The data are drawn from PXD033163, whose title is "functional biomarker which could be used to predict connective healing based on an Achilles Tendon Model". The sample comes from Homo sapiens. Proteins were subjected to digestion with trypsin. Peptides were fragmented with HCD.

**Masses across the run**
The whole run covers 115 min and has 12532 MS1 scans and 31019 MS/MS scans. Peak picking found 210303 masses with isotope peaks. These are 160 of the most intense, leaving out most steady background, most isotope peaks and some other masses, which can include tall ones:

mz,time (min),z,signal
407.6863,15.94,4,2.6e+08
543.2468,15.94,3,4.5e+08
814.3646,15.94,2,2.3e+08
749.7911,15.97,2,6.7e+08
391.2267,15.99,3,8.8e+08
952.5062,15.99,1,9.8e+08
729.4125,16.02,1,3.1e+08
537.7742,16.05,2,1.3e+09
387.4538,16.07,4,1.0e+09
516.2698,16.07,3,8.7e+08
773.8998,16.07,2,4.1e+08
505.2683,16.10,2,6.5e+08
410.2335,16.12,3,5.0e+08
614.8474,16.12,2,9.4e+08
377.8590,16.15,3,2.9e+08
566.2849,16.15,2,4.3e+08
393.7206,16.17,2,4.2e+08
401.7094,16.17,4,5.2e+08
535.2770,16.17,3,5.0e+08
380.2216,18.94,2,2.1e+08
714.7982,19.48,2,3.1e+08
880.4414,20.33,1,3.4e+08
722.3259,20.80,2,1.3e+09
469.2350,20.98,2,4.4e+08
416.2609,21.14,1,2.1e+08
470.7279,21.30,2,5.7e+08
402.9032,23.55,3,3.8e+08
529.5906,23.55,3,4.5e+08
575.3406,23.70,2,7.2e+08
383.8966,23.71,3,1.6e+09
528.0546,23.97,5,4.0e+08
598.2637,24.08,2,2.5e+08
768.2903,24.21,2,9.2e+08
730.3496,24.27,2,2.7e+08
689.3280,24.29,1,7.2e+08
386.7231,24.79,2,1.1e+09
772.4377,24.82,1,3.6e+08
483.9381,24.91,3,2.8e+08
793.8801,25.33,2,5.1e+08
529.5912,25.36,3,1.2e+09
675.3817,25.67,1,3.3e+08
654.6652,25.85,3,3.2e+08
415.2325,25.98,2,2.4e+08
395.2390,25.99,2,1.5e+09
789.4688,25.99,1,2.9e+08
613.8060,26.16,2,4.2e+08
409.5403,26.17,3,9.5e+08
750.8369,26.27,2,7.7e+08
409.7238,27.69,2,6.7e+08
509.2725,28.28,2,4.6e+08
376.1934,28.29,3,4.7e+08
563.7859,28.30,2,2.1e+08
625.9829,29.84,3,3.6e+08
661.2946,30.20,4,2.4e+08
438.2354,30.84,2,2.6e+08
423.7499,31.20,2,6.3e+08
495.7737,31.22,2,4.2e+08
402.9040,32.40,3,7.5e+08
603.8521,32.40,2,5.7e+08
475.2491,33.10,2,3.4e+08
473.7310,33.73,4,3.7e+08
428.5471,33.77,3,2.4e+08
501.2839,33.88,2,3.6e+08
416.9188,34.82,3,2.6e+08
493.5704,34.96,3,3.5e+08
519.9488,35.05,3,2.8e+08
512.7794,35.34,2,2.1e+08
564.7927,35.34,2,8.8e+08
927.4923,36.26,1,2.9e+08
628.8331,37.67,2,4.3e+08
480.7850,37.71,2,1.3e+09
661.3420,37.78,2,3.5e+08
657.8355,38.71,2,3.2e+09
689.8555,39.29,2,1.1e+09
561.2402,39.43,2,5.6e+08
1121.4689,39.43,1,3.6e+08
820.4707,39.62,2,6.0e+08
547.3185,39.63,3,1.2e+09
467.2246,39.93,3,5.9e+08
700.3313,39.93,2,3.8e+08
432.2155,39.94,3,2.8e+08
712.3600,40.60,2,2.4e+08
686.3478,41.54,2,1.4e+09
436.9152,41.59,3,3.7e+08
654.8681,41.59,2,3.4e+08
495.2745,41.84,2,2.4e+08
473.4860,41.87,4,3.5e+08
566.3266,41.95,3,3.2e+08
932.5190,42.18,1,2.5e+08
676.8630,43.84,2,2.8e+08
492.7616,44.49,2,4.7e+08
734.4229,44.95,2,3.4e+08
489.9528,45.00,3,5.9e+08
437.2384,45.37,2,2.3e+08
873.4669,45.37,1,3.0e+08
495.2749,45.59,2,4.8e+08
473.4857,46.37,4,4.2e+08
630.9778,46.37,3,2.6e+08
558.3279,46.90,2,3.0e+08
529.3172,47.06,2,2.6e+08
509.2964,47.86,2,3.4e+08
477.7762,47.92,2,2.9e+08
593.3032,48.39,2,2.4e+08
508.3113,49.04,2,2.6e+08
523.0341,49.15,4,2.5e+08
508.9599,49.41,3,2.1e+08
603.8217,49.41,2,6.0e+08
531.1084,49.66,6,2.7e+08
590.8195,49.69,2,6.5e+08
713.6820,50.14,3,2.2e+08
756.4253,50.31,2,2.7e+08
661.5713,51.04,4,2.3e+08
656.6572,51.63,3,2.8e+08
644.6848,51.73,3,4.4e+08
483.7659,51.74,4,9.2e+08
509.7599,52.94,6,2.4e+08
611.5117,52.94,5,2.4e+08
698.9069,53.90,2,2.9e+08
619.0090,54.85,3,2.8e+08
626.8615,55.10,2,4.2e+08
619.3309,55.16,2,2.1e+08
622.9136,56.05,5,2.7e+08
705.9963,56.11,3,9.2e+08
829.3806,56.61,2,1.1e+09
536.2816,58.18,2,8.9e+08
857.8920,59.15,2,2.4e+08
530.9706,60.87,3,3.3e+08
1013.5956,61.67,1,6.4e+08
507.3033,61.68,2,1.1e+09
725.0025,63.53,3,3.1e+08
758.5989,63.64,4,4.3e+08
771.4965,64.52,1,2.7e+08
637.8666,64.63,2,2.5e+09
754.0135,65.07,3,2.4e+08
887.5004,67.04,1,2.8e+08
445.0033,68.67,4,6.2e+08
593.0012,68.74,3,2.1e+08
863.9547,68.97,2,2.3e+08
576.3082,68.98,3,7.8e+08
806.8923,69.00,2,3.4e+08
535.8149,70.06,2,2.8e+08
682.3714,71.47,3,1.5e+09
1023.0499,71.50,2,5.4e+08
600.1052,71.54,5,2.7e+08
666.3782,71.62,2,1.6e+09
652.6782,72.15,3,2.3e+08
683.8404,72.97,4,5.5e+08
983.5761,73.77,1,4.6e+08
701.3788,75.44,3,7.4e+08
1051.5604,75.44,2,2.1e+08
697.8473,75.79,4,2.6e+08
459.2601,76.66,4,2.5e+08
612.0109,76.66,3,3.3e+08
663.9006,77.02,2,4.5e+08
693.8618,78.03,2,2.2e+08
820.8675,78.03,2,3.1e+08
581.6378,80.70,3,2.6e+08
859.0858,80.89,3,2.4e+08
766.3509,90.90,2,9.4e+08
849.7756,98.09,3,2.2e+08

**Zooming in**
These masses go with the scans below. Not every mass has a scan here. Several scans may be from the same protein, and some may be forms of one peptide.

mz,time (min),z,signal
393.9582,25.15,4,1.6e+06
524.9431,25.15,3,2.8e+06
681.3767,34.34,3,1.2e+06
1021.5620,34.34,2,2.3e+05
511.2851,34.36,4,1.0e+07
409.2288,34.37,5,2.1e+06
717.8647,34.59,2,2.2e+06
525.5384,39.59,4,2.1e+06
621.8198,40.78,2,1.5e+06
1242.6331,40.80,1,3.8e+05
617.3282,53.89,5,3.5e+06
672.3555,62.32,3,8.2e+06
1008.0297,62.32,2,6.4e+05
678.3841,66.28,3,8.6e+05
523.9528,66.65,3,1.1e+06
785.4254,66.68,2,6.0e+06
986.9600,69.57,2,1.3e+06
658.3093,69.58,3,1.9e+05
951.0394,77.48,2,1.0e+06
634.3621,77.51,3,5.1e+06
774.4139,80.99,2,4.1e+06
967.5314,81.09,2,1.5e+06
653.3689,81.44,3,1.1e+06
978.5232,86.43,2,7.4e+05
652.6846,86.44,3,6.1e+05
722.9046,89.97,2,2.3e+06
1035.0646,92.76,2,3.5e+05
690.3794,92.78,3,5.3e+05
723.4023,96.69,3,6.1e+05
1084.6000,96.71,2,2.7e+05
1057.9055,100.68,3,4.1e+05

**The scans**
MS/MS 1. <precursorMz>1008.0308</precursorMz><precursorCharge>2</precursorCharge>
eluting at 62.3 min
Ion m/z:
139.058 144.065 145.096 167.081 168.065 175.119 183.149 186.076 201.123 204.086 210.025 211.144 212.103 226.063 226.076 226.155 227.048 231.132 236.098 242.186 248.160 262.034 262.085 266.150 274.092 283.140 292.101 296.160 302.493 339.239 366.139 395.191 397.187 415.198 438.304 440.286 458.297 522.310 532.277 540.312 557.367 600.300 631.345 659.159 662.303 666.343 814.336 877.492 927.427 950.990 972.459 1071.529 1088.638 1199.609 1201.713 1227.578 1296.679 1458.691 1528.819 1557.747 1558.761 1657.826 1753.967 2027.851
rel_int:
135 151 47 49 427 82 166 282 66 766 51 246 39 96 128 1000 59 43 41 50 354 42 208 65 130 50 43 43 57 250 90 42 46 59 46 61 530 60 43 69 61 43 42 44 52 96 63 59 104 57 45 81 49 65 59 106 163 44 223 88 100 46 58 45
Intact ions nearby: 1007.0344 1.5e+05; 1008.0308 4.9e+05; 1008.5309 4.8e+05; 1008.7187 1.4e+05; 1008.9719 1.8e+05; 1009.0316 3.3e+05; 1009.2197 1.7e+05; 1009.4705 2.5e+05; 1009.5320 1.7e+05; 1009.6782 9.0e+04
Interpretation: TC[Carbamidomethyl]PKPDDLPFSTVVPLKT
P(correct): 0.90
Protein: Beta-2-glycoprotein 1 (APOH, P02749)
Explained peaks: y2-NH3 (231.132), y2 (248.160), b2 (262.085), int(PLK) (339.239), int(VPLK) (438.304), y4-H2O (440.286), y4 (458.297), int(PFSTV) (532.277), y5 (557.367), int(PFSTVV) (631.345), int(PKPDDL) (666.343), b7 (814.336), y16++ (877.492), b8 (927.427), y10 (1088.638), y11 (1201.713), b13 (1458.691), y14 (1528.819), b14 (1557.747), b14 iso1 (1558.761), y16 (1753.967)

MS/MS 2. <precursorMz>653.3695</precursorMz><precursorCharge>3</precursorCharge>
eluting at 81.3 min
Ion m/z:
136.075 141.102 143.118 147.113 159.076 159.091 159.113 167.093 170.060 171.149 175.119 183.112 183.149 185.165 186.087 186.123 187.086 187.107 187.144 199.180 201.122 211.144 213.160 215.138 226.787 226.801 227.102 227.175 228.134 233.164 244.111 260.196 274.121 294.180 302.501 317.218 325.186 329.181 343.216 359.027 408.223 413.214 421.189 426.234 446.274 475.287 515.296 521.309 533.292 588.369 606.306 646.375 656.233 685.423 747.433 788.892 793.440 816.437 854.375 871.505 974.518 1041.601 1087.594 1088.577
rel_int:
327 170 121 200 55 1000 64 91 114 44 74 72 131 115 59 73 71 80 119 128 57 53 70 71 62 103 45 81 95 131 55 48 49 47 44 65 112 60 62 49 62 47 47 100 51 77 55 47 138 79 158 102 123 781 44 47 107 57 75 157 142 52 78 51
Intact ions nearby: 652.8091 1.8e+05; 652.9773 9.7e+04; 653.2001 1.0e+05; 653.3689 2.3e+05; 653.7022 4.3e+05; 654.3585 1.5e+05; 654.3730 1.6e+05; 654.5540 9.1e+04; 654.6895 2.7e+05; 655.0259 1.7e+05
Interpretation: [Carbamidomethyl]-KFIC[Carbamidomethyl]PLTGLWPINTLK
P(correct): 0.50
Not ruled out: K[Carbamidomethyl]FIC[Carbamidomethyl]PLTGLWPINTLK, 0.40
Too few site-determining ions to place the modification firmly.
Protein: Beta-2-glycoprotein 1 (APOH, P02749)
Explained peaks (top candidate): y1 (147.113), int(TG) (159.076), imm W (159.091), int(PL-CO) (183.149), b1 (186.123), int(LT-CO) (187.144), int(PL) (211.144), int(LT) (215.138), int(IN) (228.134), y2 (260.196), int(IC[Carbamidomethyl]) (274.121), int(PIN) (325.186), int(INT) (329.181), y6++ (343.216), int(FIC[Carbamidomethyl]) (421.189), int(PINT) (426.234), b3 (446.274), y4 (475.287), y9++ (521.309), y5 (588.369), b4 (606.306), y6 (685.423), b6 (816.437), y7 (871.505), b8 (974.518), y9 (1041.601), b9 (1087.594)

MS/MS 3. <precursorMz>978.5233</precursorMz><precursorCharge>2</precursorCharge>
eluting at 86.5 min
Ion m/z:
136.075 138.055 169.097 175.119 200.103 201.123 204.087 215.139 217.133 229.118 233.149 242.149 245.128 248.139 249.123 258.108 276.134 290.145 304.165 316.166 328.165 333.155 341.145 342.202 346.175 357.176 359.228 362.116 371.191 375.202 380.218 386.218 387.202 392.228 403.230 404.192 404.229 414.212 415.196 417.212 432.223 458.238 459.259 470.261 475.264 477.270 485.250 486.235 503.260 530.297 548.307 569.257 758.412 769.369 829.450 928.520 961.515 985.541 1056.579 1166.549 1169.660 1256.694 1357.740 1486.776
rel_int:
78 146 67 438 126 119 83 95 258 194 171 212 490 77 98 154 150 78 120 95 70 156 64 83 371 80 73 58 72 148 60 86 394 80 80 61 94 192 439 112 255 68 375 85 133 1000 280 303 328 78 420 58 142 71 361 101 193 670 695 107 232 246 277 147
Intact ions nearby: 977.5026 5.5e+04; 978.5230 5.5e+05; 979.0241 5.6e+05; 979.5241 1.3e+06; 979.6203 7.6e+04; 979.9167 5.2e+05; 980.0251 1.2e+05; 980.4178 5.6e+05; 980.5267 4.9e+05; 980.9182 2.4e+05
Interpretation: LDLQETSLAGVANQLLDR
P(correct): 0.99
Protein: Band 3 anion transport protein (SLC4A1, P02730)
Explained peaks: y1 (175.119), a2 (201.123), b2 (229.118), int(LAG) (242.149), y2 (290.145), b3 (342.202), int(DLQ) (357.176), int(LQE) (371.191), y3 (403.230), b4 (470.261), y6 (758.412), b7-H2O (769.369), y7 (829.450), y8 (928.520), y9 (985.541), y10 (1056.579), y11 (1169.660), y12 (1256.694), y13 (1357.740), y14 (1486.776)

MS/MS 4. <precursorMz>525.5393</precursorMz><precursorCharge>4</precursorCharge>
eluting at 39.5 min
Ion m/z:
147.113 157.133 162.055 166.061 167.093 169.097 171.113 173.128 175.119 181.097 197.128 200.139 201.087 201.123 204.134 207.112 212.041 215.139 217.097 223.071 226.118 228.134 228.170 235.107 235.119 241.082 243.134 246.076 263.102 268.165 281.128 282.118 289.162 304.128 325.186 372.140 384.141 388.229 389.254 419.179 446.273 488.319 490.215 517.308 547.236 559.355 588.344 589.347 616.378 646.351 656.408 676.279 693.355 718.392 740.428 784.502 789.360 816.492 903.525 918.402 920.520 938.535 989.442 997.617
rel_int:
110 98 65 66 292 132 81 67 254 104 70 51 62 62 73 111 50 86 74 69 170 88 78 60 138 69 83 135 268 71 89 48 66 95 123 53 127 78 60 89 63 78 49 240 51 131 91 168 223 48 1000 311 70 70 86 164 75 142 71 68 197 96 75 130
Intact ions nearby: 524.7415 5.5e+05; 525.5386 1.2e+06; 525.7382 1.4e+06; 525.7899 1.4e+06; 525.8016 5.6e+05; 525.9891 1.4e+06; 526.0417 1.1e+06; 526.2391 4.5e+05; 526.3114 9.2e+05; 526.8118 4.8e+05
Interpretation: [Carbamidomethyl]-HSHAGELEALGGVKPAVLTR
P(correct): 0.50
Not ruled out: H[Carbamidomethyl]SHAGELEALGGVKPAVLTR, 0.15
Too few site-determining ions to place the modification firmly.
Protein: Band 3 anion transport protein (SLC4A1, P02730), if the peptide is right
Explained peaks (top candidate): a1 (167.093), y1 (175.119), b3-H2O++ (201.087), int(LGG) (228.134), int(PAV) (268.165), b2 (282.118), y3 (389.254), b3 (419.179), y4 (488.319), b4 (490.215), b5 (547.236), y5 (559.355), y6 (656.408), b6 (676.279), y7 (784.502), b7 (789.360), b8 (918.402), b9 (989.442), y10 (997.617)

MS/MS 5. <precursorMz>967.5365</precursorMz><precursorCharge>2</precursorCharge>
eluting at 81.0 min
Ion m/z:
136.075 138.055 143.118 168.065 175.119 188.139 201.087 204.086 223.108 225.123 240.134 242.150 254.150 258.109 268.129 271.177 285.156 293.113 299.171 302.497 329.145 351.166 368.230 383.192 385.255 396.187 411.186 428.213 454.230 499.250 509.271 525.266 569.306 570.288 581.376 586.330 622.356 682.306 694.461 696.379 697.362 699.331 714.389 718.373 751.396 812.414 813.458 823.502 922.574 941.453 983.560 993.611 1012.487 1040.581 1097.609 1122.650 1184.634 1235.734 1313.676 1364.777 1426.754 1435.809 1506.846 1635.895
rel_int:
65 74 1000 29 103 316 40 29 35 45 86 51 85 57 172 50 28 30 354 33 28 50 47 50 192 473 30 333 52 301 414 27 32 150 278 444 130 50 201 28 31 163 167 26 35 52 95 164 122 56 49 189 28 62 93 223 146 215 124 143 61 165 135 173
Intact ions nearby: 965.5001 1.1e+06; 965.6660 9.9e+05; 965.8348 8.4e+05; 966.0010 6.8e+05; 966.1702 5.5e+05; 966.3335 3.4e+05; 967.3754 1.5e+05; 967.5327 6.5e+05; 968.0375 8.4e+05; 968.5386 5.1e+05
Interpretation: [Carbamidomethyl]-LQEAAELEAVELPVPIR
P(correct): 0.70
Protein: Band 3 anion transport protein (SLC4A1, P02730), if the peptide is right
Explained peaks: a1 (143.118), y1 (175.119), int(EA) (201.087), int(QE) (258.109), a2 (271.177), b2 (299.171), int(QEA) (329.145), y3-NH3 (368.230), y3 (385.255), b3-NH3 (411.186), b3 (428.213), b4 (499.250), b5 (570.288), y5 (581.376), b6-NH3 (682.306), y6 (694.461), b6 (699.331), b7 (812.414), y7 (823.502), y8 (922.574), b8 (941.453), y9 (993.611), b9 (1012.487), y10 (1122.650), y11 (1235.734), y12 (1364.777), y13 (1435.809), y14 (1506.846), y15 (1635.895)

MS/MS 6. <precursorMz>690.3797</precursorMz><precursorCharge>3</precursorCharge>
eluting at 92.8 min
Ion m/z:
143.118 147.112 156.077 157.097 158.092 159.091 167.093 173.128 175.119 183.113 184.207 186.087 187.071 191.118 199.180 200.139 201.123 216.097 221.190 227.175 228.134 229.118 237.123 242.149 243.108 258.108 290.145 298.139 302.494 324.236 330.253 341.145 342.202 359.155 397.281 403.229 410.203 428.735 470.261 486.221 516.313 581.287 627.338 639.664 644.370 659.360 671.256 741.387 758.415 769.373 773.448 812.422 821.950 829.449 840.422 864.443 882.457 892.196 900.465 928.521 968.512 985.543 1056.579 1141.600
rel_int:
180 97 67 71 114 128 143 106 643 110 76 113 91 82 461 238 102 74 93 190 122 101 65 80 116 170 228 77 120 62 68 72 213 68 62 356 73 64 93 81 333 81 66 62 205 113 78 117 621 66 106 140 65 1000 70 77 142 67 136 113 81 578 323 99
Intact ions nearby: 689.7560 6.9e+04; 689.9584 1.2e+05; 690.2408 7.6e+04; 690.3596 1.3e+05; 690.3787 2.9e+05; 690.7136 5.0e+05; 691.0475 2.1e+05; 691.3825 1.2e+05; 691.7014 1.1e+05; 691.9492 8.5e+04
Against scan 3, this peptide measures about 113.09 Da heavier. Recurring here: scan 3's y1, y2, y3, y6, y7, y8, y9 and y10. Moved by the same mass: that scan's b2 to 342.202 (b3 here).
Interpretation: LLDLQETSLAGVANQLLDR
P(correct): 0.99
Protein: Band 3 anion transport protein (SLC4A1, P02730)
Explained peaks: int(GV) (157.097), y1-NH3 (158.092), int(SL-CO) (173.128), y1 (175.119), int(SL-H2O) (183.113), int(AN) (186.087), a2 (199.180), int(SL) (201.123), b2 (227.175), int(AGV) (228.134), int(LD) (229.118), int(LQ) (242.149), int(NQ) (243.108), int(QE) (258.108), y2 (290.145), int(QET-H2O) (341.145), b3 (342.202), int(QET) (359.155), y3 (403.229), int(LDLQ) (470.261), int(DLQE) (486.221), y4 (516.313), y5 (644.370), y6-NH3 (741.387), y6 (758.415), y7-NH3 (812.422), y7 (829.449), b8-H2O (882.457), b8 (900.465), y8 (928.521), y9-NH3 (968.512), y9 (985.543), y10 (1056.579), b11 (1141.600)

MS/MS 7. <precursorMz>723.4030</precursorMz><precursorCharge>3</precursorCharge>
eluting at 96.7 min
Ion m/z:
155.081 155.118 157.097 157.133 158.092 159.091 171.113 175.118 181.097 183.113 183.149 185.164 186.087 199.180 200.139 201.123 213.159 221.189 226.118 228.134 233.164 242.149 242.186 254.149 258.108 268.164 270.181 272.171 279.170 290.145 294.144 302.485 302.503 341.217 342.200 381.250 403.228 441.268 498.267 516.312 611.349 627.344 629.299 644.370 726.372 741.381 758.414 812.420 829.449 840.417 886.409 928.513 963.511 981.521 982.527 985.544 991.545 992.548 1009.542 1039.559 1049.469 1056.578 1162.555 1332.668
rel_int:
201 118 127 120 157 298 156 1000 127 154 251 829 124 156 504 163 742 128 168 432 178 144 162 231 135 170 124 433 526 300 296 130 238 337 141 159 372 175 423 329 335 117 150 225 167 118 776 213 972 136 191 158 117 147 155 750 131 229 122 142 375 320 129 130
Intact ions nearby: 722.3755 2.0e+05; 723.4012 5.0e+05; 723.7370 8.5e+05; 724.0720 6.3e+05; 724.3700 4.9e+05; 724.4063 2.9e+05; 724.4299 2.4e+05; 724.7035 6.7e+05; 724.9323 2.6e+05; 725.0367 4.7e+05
Compared with scan 6, the neutral mass is about 99.07 Da heavier. The peaks in common include that scan's y3, y4, y5, y6, y7, y8, y9 and y10. Moved by the same mass: that scan's b3 to 441.268 (b4 here).
Interpretation: VLLDLQETSLAGVANQLLDR
P(correct): 0.99
Protein: Band 3 anion transport protein (SLC4A1, P02730)
Explained peaks: int(GV) (157.097), y1-NH3 (158.092), int(VA) (171.113), y1 (175.118), int(SL-H2O) (183.113), a2 (185.164), int(AN) (186.087), int(SL) (201.123), b2 (213.159), int(AGV) (228.134), int(LQ) (242.149), int(QE) (258.108), y2 (290.145), int(LAGV) (341.217), int(LLD) (342.200), y3 (403.228), b4 (441.268), y4 (516.312), y5-NH3 (627.344), y5 (644.370), y6-NH3 (741.381), y6 (758.414), y7-NH3 (812.420), y7 (829.449), y8 (928.513), b9-H2O (981.521), b9-H2O iso1 (982.527), y9 (985.544), y10-NH3 (1039.559), y10 (1056.578)

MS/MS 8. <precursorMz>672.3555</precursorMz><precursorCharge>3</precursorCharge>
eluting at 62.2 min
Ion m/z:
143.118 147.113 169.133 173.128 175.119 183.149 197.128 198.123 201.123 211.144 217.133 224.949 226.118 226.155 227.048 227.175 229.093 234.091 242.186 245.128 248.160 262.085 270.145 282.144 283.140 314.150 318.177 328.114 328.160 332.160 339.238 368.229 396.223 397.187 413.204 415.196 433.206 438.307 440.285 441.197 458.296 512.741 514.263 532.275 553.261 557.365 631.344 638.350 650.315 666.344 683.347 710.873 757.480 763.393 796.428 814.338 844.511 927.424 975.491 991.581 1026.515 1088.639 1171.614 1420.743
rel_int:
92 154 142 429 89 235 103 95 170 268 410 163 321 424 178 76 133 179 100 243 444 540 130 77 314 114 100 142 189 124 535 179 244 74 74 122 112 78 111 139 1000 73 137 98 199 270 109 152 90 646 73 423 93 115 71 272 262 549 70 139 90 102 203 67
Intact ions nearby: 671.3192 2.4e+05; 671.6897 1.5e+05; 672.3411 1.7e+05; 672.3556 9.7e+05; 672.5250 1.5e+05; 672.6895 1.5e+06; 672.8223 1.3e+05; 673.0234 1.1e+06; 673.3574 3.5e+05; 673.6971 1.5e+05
The same neutral mass as scan 1, at another charge and at about the same time. Shared peaks include scan 1's b2, b7, b8, y2, y4, y5 and y10.
Interpretation: TC[Carbamidomethyl]PKPDDLPFSTVVPLKT
P(correct): 0.99
Protein: Beta-2-glycoprotein 1 (APOH, P02749)
Explained peaks: a2 (234.091), y2 (248.160), b2 (262.085), int(PFS-H2O) (314.150), int(PDD) (328.114), int(PFS) (332.160), int(PLK) (339.238), int(PFST) (433.206), int(VPLK) (438.307), y4-H2O (440.285), int(PDDL) (441.197), y4 (458.296), b9++ (512.741), int(PFSTV) (532.275), int(PKPDD) (553.261), y5 (557.365), int(PFSTVV) (631.344), parent-H2O+++ (666.344), y7 (757.480), b7 (814.338), y8 (844.511), b8 (927.424), y9 (991.581), y10 (1088.639)

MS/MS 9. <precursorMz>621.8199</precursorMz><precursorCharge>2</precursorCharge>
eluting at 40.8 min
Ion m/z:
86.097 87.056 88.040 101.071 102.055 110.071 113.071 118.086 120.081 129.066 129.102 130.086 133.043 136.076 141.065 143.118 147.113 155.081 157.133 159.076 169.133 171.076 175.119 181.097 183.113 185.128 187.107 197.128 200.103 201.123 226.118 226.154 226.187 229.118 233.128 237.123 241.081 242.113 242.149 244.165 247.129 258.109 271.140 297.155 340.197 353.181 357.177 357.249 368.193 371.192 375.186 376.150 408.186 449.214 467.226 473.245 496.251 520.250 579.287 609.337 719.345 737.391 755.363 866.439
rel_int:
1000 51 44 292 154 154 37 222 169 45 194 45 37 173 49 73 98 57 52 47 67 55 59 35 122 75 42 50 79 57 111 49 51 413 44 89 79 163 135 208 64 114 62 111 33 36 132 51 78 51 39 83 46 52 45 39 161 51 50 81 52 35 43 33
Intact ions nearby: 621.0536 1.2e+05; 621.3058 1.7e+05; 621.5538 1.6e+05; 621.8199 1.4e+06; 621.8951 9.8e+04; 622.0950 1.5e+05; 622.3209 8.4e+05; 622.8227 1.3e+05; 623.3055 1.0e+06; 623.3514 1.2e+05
Interpretation: ASTPGAAAQIQEV
P(correct): 0.99
Protein: Band 3 anion transport protein (SLC4A1, P02730)
Explained peaks: imm L/I (86.097), imm Q (101.071), imm E (102.055), y1 (118.086), b2-H2O (141.065), b2 (159.076), int(GAA) (200.103), int(PGA) (226.118), y2-H2O (229.118), b3-H2O (242.113), y2 (247.129), int(AAQ) (271.140), int(PGAA) (297.155), int(IQE-H2O) (353.181), b4 (357.177), int(PGAAA) (368.193), int(IQE) (371.192), y3 (375.186), b6-H2O (467.226), int(PGAAAQ) (496.251), b9 (755.363)

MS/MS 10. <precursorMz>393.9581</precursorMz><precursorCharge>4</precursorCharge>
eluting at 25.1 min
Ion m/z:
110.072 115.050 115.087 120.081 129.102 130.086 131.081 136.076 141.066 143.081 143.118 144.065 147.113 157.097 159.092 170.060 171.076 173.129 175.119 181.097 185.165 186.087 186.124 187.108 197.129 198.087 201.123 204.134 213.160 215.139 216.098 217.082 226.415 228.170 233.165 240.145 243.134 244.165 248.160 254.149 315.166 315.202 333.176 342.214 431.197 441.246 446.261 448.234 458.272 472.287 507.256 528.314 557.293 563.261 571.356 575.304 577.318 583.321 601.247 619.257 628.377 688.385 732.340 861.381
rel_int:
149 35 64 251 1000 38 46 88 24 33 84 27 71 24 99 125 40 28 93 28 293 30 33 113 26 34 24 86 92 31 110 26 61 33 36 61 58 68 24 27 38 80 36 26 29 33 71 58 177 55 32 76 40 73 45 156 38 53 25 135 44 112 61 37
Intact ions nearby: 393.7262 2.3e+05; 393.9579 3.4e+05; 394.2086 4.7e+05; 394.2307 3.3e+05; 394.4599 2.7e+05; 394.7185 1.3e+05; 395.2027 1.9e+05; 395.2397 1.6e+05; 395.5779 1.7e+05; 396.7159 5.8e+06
Interpretation: HSHAGELEALGGVKPA
P(correct): 0.90
Protein: Band 3 anion transport protein (SLC4A1, P02730)
Explained peaks: imm H (110.072), y2 (187.108), y3 (315.202), b8++ (431.197), y6 (528.314), b6-H2O (601.247), b6 (619.257), b7 (732.340), b8 (861.381)

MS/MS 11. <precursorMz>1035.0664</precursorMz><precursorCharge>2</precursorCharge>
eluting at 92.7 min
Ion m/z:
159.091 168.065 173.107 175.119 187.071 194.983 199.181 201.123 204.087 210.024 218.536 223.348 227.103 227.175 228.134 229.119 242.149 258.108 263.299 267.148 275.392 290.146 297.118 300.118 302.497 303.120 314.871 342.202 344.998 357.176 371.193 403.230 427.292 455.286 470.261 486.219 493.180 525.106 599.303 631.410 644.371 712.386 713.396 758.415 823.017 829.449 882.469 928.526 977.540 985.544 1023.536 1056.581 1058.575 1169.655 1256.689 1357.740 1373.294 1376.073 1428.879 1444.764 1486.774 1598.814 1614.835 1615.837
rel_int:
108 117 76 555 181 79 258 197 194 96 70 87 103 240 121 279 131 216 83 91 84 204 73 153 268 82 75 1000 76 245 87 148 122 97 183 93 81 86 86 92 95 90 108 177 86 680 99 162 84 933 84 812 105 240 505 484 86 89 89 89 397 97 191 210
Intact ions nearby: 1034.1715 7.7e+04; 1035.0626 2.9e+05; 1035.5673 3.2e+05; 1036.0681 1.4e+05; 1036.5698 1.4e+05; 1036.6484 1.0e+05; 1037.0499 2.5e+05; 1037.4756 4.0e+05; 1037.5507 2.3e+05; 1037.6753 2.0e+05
Same neutral mass as scan 6, at another charge and at about the same time. Recurring here: scan 6's y2, y3, y5, y6, y7, y8, y9 and y10.
Interpretation: LLDLQETSLAGVANQLLDR
P(correct): 0.99
Protein: Band 3 anion transport protein (SLC4A1, P02730)
Explained peaks: y1 (175.119), a2 (199.181), int(SL) (201.123), b2 (227.175), int(AGV) (228.134), int(LD) (229.119), int(LQ) (242.149), int(QE) (258.108), y2 (290.146), b3 (342.202), int(DLQ) (357.176), int(LQE) (371.193), y3 (403.230), a4 (427.292), b4 (455.286), int(LDLQ) (470.261), int(DLQE) (486.219), y5 (644.371), b6 (712.386), y6 (758.415), y7 (829.449), y8 (928.526), y9 (985.544), y10 (1056.581), y11 (1169.655), y12 (1256.689), y13 (1357.740), y14 (1486.774), y15 (1614.835), y15 iso1 (1615.837)

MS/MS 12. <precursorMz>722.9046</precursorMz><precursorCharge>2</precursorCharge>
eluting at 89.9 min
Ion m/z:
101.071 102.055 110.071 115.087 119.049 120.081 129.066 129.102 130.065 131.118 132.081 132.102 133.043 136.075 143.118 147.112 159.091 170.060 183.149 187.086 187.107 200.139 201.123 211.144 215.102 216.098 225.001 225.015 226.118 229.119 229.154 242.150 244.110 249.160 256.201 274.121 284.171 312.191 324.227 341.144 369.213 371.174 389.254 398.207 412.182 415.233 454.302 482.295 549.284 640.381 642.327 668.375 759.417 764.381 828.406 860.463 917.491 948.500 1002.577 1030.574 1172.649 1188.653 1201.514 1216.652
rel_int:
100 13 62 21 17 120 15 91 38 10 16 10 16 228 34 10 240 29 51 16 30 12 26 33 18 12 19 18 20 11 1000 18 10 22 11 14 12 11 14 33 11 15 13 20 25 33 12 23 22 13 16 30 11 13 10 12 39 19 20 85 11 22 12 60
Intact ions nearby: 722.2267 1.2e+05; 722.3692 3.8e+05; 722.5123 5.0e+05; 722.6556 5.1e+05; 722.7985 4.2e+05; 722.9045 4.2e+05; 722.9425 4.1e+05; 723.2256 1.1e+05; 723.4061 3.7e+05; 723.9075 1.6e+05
Interpretation: KFIC[Carbamidomethyl]PLTGLWPI
P(correct): 0.99
Protein: Beta-2-glycoprotein 1 (APOH, P02749)
Explained peaks: imm F (120.081), y1 (132.102), imm C(cam) (133.043), imm W (159.091), y2-H2O (211.144), y2 (229.154), int(IC[Carbamidomethyl]) (274.121), int(PLT) (312.191), int(PLTG) (369.213), int(IC[Carbamidomethyl]P) (371.174), b3 (389.254), y3 (415.233), int(PLTGL) (482.295), b4 (549.284), y6-H2O (668.375), b6 (759.417), b7 (860.463), b8 (917.491), a9 (1002.577), b9 (1030.574), a10 (1188.653), b10 (1216.652)

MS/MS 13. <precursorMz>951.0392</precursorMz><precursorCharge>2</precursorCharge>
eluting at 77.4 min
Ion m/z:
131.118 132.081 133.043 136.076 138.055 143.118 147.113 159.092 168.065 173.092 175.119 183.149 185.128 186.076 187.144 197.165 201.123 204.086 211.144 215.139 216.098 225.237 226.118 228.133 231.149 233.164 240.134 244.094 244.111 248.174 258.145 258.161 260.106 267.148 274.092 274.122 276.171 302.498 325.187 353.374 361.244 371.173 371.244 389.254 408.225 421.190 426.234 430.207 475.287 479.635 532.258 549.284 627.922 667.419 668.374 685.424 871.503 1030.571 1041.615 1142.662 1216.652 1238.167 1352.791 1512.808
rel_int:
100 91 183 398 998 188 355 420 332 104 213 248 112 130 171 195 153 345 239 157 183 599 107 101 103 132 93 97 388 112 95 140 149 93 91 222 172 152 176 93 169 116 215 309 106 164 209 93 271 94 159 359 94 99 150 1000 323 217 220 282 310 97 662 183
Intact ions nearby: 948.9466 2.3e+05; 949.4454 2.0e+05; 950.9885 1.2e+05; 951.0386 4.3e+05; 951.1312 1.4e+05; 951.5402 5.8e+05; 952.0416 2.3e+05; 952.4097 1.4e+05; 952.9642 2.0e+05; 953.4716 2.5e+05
Relative to scan 12, this peptide measures about 456.27 Da heavier. The peaks in common include that scan's b3, b4, b9 and b10. Moved by the same mass: that scan's y2 to 685.424 (y6 here), y3 to 871.503 (y7 here).
Interpretation: KFIC[Carbamidomethyl]PLTGLWPINTLK
P(correct): 0.99
Protein: Beta-2-glycoprotein 1 (APOH, P02749)
Explained peaks: imm C(cam) (133.043), y1 (147.113), imm W (159.092), int(PL-CO) (183.149), int(LT-CO) (187.144), int(PL) (211.144), int(LT) (215.139), int(NT) (216.098), int(IN) (228.133), a2 (248.174), b2-H2O (258.161), int(IC[Carbamidomethyl]) (274.122), b2 (276.171), int(PIN) (325.187), y3 (361.244), int(IC[Carbamidomethyl]P) (371.173), b3-H2O (371.244), b3 (389.254), int(FIC[Carbamidomethyl]) (421.190), int(PINT) (426.234), y4 (475.287), b4-NH3 (532.258), b4 (549.284), y6-H2O (667.419), int(PLTGLW) (668.374), y6 (685.424), y7 (871.503), b9 (1030.571), y9 (1041.615), y10 (1142.662), b10 (1216.652), y12 (1352.791)

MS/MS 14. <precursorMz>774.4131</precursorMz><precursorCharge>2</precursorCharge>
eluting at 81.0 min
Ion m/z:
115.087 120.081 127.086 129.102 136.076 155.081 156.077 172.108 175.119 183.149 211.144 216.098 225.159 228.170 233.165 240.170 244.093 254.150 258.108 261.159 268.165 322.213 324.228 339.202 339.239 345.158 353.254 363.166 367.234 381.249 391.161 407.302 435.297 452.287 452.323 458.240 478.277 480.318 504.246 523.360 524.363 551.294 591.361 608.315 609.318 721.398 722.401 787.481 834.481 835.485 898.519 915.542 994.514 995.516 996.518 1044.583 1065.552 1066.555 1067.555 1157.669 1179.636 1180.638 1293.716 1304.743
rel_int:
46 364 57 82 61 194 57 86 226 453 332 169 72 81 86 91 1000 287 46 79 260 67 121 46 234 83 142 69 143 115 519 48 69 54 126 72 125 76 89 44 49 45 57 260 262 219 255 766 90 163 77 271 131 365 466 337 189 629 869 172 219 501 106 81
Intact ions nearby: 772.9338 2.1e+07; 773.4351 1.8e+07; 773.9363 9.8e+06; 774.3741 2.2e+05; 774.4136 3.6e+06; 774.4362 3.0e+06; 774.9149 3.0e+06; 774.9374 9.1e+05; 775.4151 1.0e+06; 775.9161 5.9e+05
Interpretation: [Carbamidomethyl]-ADFLEQPVLGFVR
P(correct): 0.70
Protein: Band 3 anion transport protein (SLC4A1, P02730), if the peptide is right
Explained peaks: imm F (120.081), y1 (175.119), a2 (216.098), b2 (244.093), a3 (363.166), int(PVLG) (367.234), b3 (391.161), y4 (478.277), b4 (504.246), y5 (591.361), y7 (787.481), y8-NH3 (898.519), y8 (915.542), y9 (1044.583), y10 (1157.669), y11 (1304.743)

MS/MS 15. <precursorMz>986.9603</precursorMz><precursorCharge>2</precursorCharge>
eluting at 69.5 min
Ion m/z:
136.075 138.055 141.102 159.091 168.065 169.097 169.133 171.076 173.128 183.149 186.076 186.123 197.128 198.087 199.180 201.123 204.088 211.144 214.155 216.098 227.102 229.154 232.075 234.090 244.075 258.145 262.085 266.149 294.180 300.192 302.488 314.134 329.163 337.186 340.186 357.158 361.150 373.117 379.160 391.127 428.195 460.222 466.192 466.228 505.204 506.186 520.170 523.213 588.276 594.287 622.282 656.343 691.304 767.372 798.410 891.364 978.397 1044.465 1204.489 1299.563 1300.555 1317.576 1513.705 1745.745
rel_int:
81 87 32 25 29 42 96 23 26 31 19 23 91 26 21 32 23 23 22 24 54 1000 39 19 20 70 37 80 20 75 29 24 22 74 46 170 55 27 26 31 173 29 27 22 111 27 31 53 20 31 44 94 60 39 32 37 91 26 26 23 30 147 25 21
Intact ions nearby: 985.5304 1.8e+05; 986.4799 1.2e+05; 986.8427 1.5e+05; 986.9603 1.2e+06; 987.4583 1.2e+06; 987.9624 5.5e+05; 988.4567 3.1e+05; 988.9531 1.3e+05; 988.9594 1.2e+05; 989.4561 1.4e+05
Interpretation: C[Carbamidomethyl]TEEGKWSPELPVC[Carbamidomethyl]API
P(correct): 0.99
Protein: Beta-2-glycoprotein 1 (APOH, P02749)
Explained peaks: int(AP-CO) (141.102), imm W (159.091), int(AP) (169.097), int(PV-CO) (169.133), int(GK) (186.123), int(PV) (197.128), y2-H2O (211.144), int(PE) (227.102), y2 (229.154), int(C[Carbamidomethyl]A) (232.075), a2 (234.090), b2-H2O (244.075), b2 (262.085), y3 (300.192), int(SPE) (314.134), int(PEL) (340.186), int(PVC[Carbamidomethyl]) (357.158), b3-H2O (373.117), b3 (391.127), int(PVC[Carbamidomethyl]A) (428.195), y4 (460.222), b4 (520.170), y6 (656.343), b7 (891.364), b8 (978.397), b10 (1204.489), b11-H2O (1299.563), b11-NH3 (1300.555), b11 (1317.576), b13 (1513.705)

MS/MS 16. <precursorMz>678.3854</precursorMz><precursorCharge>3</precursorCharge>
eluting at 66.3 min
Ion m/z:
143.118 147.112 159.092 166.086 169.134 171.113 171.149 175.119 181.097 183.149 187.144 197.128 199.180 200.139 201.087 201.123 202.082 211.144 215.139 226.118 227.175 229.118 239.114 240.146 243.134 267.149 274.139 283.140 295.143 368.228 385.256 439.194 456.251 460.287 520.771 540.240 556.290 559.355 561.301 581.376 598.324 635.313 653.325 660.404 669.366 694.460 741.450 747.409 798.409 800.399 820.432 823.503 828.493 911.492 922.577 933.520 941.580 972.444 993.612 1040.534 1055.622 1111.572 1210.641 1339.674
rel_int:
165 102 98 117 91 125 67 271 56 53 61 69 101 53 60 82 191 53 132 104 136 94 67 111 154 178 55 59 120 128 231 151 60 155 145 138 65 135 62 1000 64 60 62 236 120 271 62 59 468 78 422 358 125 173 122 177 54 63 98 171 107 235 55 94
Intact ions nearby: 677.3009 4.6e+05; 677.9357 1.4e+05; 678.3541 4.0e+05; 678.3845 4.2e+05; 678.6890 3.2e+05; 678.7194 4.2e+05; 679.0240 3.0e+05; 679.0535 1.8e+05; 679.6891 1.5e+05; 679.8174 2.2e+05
Interpretation: RLQEAAELEAVELPVPIR
P(correct): 0.99
Protein: Band 3 anion transport protein (SLC4A1, P02730)
Explained peaks: int(AV-CO) (143.118), int(PV-CO) (169.134), int(AV) (171.113), y1 (175.119), int(LP-CO) (183.149), int(PV) (197.128), int(EA) (201.087), int(VE-CO) (201.123), int(LP) (211.144), int(EL-CO) (215.139), int(VE) (229.118), int(EL) (243.134), y3-NH3 (368.228), y3 (385.256), b8++ (456.251), b9++ (520.771), b10++ (556.290), y5 (581.376), b5 (598.324), b6 (669.366), y6 (694.460), b7 (798.409), y7 (823.503), b8 (911.492), y8 (922.577), y9 (993.612), b9 (1040.534), b10 (1111.572), b11 (1210.641), b12 (1339.674)

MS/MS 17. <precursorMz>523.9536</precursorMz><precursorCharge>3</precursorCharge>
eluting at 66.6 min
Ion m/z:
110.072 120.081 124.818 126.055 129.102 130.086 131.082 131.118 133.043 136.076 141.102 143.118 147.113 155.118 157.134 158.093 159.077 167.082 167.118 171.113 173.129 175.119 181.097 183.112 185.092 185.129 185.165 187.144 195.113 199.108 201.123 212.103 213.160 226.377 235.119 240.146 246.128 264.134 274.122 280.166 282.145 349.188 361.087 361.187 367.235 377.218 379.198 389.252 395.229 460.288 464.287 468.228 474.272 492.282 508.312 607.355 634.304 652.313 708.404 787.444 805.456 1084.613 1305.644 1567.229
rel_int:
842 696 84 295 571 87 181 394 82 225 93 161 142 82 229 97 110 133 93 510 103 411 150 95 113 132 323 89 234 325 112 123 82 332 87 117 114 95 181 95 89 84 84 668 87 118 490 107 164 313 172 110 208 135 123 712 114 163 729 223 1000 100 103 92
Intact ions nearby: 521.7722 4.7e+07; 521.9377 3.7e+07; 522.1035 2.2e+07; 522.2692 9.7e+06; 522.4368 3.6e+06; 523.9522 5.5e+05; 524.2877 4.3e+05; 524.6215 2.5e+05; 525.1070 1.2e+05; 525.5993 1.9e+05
Interpretation: IC[Carbamidomethyl]PPPSIPTFATLR
P(correct): 0.99
Protein: Beta-2-glycoprotein 1 (APOH, P02749)
Explained peaks: imm F (120.081), imm C(cam) (133.043), y1-NH3 (158.093), y1 (175.119), a2 (246.128), int(PPS-H2O) (264.134), b2 (274.122), int(PPS) (282.145), int(PPPS) (379.198), y3 (389.252), int(PPSI) (395.229), y4 (460.288), b4 (468.228), int(PPPSI) (492.282), y5 (607.355), b6-H2O (634.304), b6 (652.313), y6 (708.404), y7-H2O (787.444), y7 (805.456), y10-H2O (1084.613)

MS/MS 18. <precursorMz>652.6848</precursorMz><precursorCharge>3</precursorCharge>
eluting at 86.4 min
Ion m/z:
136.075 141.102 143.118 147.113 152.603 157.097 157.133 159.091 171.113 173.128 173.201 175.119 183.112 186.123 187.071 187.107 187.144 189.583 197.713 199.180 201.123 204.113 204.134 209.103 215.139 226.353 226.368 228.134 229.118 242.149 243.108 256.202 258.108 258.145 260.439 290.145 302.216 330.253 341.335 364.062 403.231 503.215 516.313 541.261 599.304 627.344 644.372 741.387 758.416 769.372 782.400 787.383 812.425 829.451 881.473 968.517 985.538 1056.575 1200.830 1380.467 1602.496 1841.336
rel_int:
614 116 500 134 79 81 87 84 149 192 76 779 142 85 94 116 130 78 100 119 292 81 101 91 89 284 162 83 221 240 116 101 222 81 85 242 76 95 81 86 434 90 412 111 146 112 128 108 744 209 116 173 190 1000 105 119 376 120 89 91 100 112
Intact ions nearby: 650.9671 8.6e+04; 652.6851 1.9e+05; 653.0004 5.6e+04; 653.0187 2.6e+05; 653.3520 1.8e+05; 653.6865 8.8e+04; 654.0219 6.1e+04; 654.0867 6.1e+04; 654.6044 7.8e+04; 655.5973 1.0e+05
The same neutral mass as scan 3, at another charge and at about the same time. Recurring here: that scan's b2, y1, y2, y3, y6, y7, y9 and y10.
Interpretation: LDLQETSLAGVANQLLDR
P(correct): 0.99
Protein: Band 3 anion transport protein (SLC4A1, P02730)
Explained peaks: int(VA-CO) (143.118), int(GV) (157.097), int(VA) (171.113), y1 (175.119), a2 (201.123), int(AGV) (228.134), b2 (229.118), int(LQ) (242.149), int(NQ) (243.108), int(QE) (258.108), y2 (290.145), y3 (403.231), y4 (516.313), b5 (599.304), y5-NH3 (627.344), y5 (644.372), y6-NH3 (741.387), y6 (758.416), b7-H2O (769.372), b7 (787.383), y7-NH3 (812.425), y7 (829.451), y9-NH3 (968.517), y9 (985.538), y10 (1056.575)

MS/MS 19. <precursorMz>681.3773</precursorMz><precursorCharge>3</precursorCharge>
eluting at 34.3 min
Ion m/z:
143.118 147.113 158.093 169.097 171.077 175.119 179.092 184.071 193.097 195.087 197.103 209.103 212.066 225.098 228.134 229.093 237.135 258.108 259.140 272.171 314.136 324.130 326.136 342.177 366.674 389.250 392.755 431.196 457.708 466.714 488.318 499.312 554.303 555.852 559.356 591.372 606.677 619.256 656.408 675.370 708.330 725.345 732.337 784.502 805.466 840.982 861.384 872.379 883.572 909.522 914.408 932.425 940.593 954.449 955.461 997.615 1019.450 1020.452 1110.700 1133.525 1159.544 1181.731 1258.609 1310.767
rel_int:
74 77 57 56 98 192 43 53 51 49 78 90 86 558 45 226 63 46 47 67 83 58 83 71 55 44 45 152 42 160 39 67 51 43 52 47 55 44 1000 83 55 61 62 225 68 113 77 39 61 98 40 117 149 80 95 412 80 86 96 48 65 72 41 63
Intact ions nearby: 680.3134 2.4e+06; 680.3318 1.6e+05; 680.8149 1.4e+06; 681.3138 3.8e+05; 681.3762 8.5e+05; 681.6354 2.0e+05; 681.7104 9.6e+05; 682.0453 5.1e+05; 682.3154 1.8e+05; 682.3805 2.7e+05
Compared with scan 10, the neutral mass is about 469.31 Da heavier. Recurring here: scan 10's b6, b7, b8 and b8++. Moved by the same mass: that scan's y2 to 656.408 (y6 here), y3 to 784.502 (y7 here), y6 to 997.615 (y10 here).
Interpretation: HSHAGELEALGGVKPAVLTR
P(correct): 0.99
Protein: Band 3 anion transport protein (SLC4A1, P02730)
Explained peaks: y1-NH3 (158.093), int(PA) (169.097), y1 (175.119), a2 (197.103), int(HA) (209.103), b2 (225.098), int(LGG) (228.134), int(AGE) (258.108), y2-NH3 (259.140), b7++ (366.674), y3 (389.250), y7++ (392.755), b8++ (431.196), b9-H2O++ (457.708), b9++ (466.714), y4 (488.318), y10++ (499.312), y11++ (555.852), y5 (559.356), y12++ (591.372), y18+++ (606.677), b6 (619.256), y6 (656.408), parent-H2O+++ (675.370), b7 (732.337), y7 (784.502), y16++ (805.466), y17++ (840.982), b8 (861.384), y8 (883.572), y18++ (909.522), b9-H2O (914.408), b9 (932.425), y9 (940.593), y10 (997.615), y11 (1110.700), b12 (1159.544), y12 (1181.731), b13 (1258.609), y13 (1310.767)

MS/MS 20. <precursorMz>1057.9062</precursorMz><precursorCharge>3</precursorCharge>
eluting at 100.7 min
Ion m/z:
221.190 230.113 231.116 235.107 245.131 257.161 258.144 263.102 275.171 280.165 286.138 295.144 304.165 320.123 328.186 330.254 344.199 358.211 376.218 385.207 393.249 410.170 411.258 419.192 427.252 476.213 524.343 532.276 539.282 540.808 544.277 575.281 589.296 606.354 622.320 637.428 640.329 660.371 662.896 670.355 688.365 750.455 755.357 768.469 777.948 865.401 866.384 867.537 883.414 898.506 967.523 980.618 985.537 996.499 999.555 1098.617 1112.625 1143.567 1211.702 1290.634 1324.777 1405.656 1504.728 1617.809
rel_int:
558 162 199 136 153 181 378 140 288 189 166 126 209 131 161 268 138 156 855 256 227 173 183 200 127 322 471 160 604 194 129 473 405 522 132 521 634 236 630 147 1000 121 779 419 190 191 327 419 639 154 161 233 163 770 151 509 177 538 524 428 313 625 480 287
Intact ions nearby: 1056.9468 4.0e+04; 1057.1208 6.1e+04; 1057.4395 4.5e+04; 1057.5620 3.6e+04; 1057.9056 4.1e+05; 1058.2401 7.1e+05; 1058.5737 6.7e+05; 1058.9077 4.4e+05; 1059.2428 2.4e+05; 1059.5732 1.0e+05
Interpretation: VIGDFGVPISILIMVLVDFFIQDTYTQK
P(correct): 0.99
Protein: Band 3 anion transport protein (SLC4A1, P02730)
Explained peaks: int(TQ) (230.113), int(MV) (231.116), int(DF-CO) (235.107), int(IM) (245.131), y2-H2O (257.161), y2-NH3 (258.144), int(DF) (263.102), y2 (275.171), int(IGD) (286.138), int(FF) (295.144), int(FGV) (304.165), int(GDF) (320.123), int(LVD) (328.186), int(IMV) (344.199), y3-H2O (358.211), y3 (376.218), b4 (385.207), int(DFF) (410.170), int(PISI) (411.258), int(DFGV) (419.192), int(VLVD) (427.252), int(PISIL) (524.343), b5 (532.276), y4 (539.282), b6 (589.296), y5-H2O (622.320), int(PISILI) (637.428), y5 (640.329), a7 (660.371), b7-H2O (670.355), b7 (688.365), y6 (755.357), y7-H2O (865.401), y7-NH3 (866.384), y7 (883.414), b9 (898.506), b10-H2O (967.523), b10 (985.537), y8 (996.499), b11 (1098.617), y9 (1143.567), b12 (1211.702), y10 (1290.634), b13 (1324.777), y11 (1405.656), y12 (1504.728), y13 (1617.809)

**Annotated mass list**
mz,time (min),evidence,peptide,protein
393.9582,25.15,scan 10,HSHAGELEALGGVKPA,SLC4A1
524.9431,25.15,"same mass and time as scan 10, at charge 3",HSHAGELEALGGVKPA,SLC4A1
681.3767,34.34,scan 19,HSHAGELEALGGVKPAVLTR,SLC4A1
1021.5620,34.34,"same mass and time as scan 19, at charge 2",HSHAGELEALGGVKPAVLTR,SLC4A1
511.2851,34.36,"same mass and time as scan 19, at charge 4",HSHAGELEALGGVKPAVLTR,SLC4A1
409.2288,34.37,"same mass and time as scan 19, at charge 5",HSHAGELEALGGVKPAVLTR,SLC4A1
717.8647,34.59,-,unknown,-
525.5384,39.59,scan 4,[Carbamidomethyl]-HSHAGELEALGGVKPAVLTR (uncertain),"SLC4A1, if the peptide is right"
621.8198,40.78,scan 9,ASTPGAAAQIQEV,SLC4A1
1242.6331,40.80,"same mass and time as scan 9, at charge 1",ASTPGAAAQIQEV,SLC4A1
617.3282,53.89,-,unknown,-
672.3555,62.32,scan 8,TC[Carbamidomethyl]PKPDDLPFSTVVPLKT,APOH
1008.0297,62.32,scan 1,TC[Carbamidomethyl]PKPDDLPFSTVVPLKT,APOH
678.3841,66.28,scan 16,RLQEAAELEAVELPVPIR,SLC4A1
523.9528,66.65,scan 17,IC[Carbamidomethyl]PPPSIPTFATLR,APOH
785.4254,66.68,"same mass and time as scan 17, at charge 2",IC[Carbamidomethyl]PPPSIPTFATLR,APOH
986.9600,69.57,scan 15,C[Carbamidomethyl]TEEGKWSPELPVC[Carbamidomethyl]API,APOH
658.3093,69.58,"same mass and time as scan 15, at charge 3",C[Carbamidomethyl]TEEGKWSPELPVC[Carbamidomethyl]API,APOH
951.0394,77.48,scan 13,KFIC[Carbamidomethyl]PLTGLWPINTLK,APOH
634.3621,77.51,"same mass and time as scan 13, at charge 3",KFIC[Carbamidomethyl]PLTGLWPINTLK,APOH
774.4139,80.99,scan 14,[Carbamidomethyl]-ADFLEQPVLGFVR (uncertain),"SLC4A1, if the peptide is right"
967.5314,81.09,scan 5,[Carbamidomethyl]-LQEAAELEAVELPVPIR (uncertain),"SLC4A1, if the peptide is right"
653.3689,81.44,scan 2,[Carbamidomethyl]-KFIC[Carbamidomethyl]PLTGLWPINTLK (site uncertain),APOH
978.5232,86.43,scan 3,LDLQETSLAGVANQLLDR,SLC4A1
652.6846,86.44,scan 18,LDLQETSLAGVANQLLDR,SLC4A1
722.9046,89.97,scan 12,KFIC[Carbamidomethyl]PLTGLWPI,APOH
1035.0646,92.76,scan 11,LLDLQETSLAGVANQLLDR,SLC4A1
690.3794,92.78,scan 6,LLDLQETSLAGVANQLLDR,SLC4A1
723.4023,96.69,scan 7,VLLDLQETSLAGVANQLLDR,SLC4A1
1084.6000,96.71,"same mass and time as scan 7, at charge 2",VLLDLQETSLAGVANQLLDR,SLC4A1
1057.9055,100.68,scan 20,VIGDFGVPISILIMVLVDFFIQDTYTQK,SLC4A1

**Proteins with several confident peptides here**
- Scans 1, 2, 8, 12, 13, 15 and 17: 5 peptides of Beta-2-glycoprotein 1 (APOH, P02749). These scans cover residues 22-39, 63-78 and 124-154 of its 345 residues.
- Scans 3, 6, 7, 9, 10, 11, 16, 18, 19 and 20: 8 peptides of Band 3 anion transport protein (SLC4A1, P02730). These scans cover residues 119-138, 161-180, 246-263, 604-631 and 744-756 of its 911 residues. Scans 4, 5 and 14 may belong here too.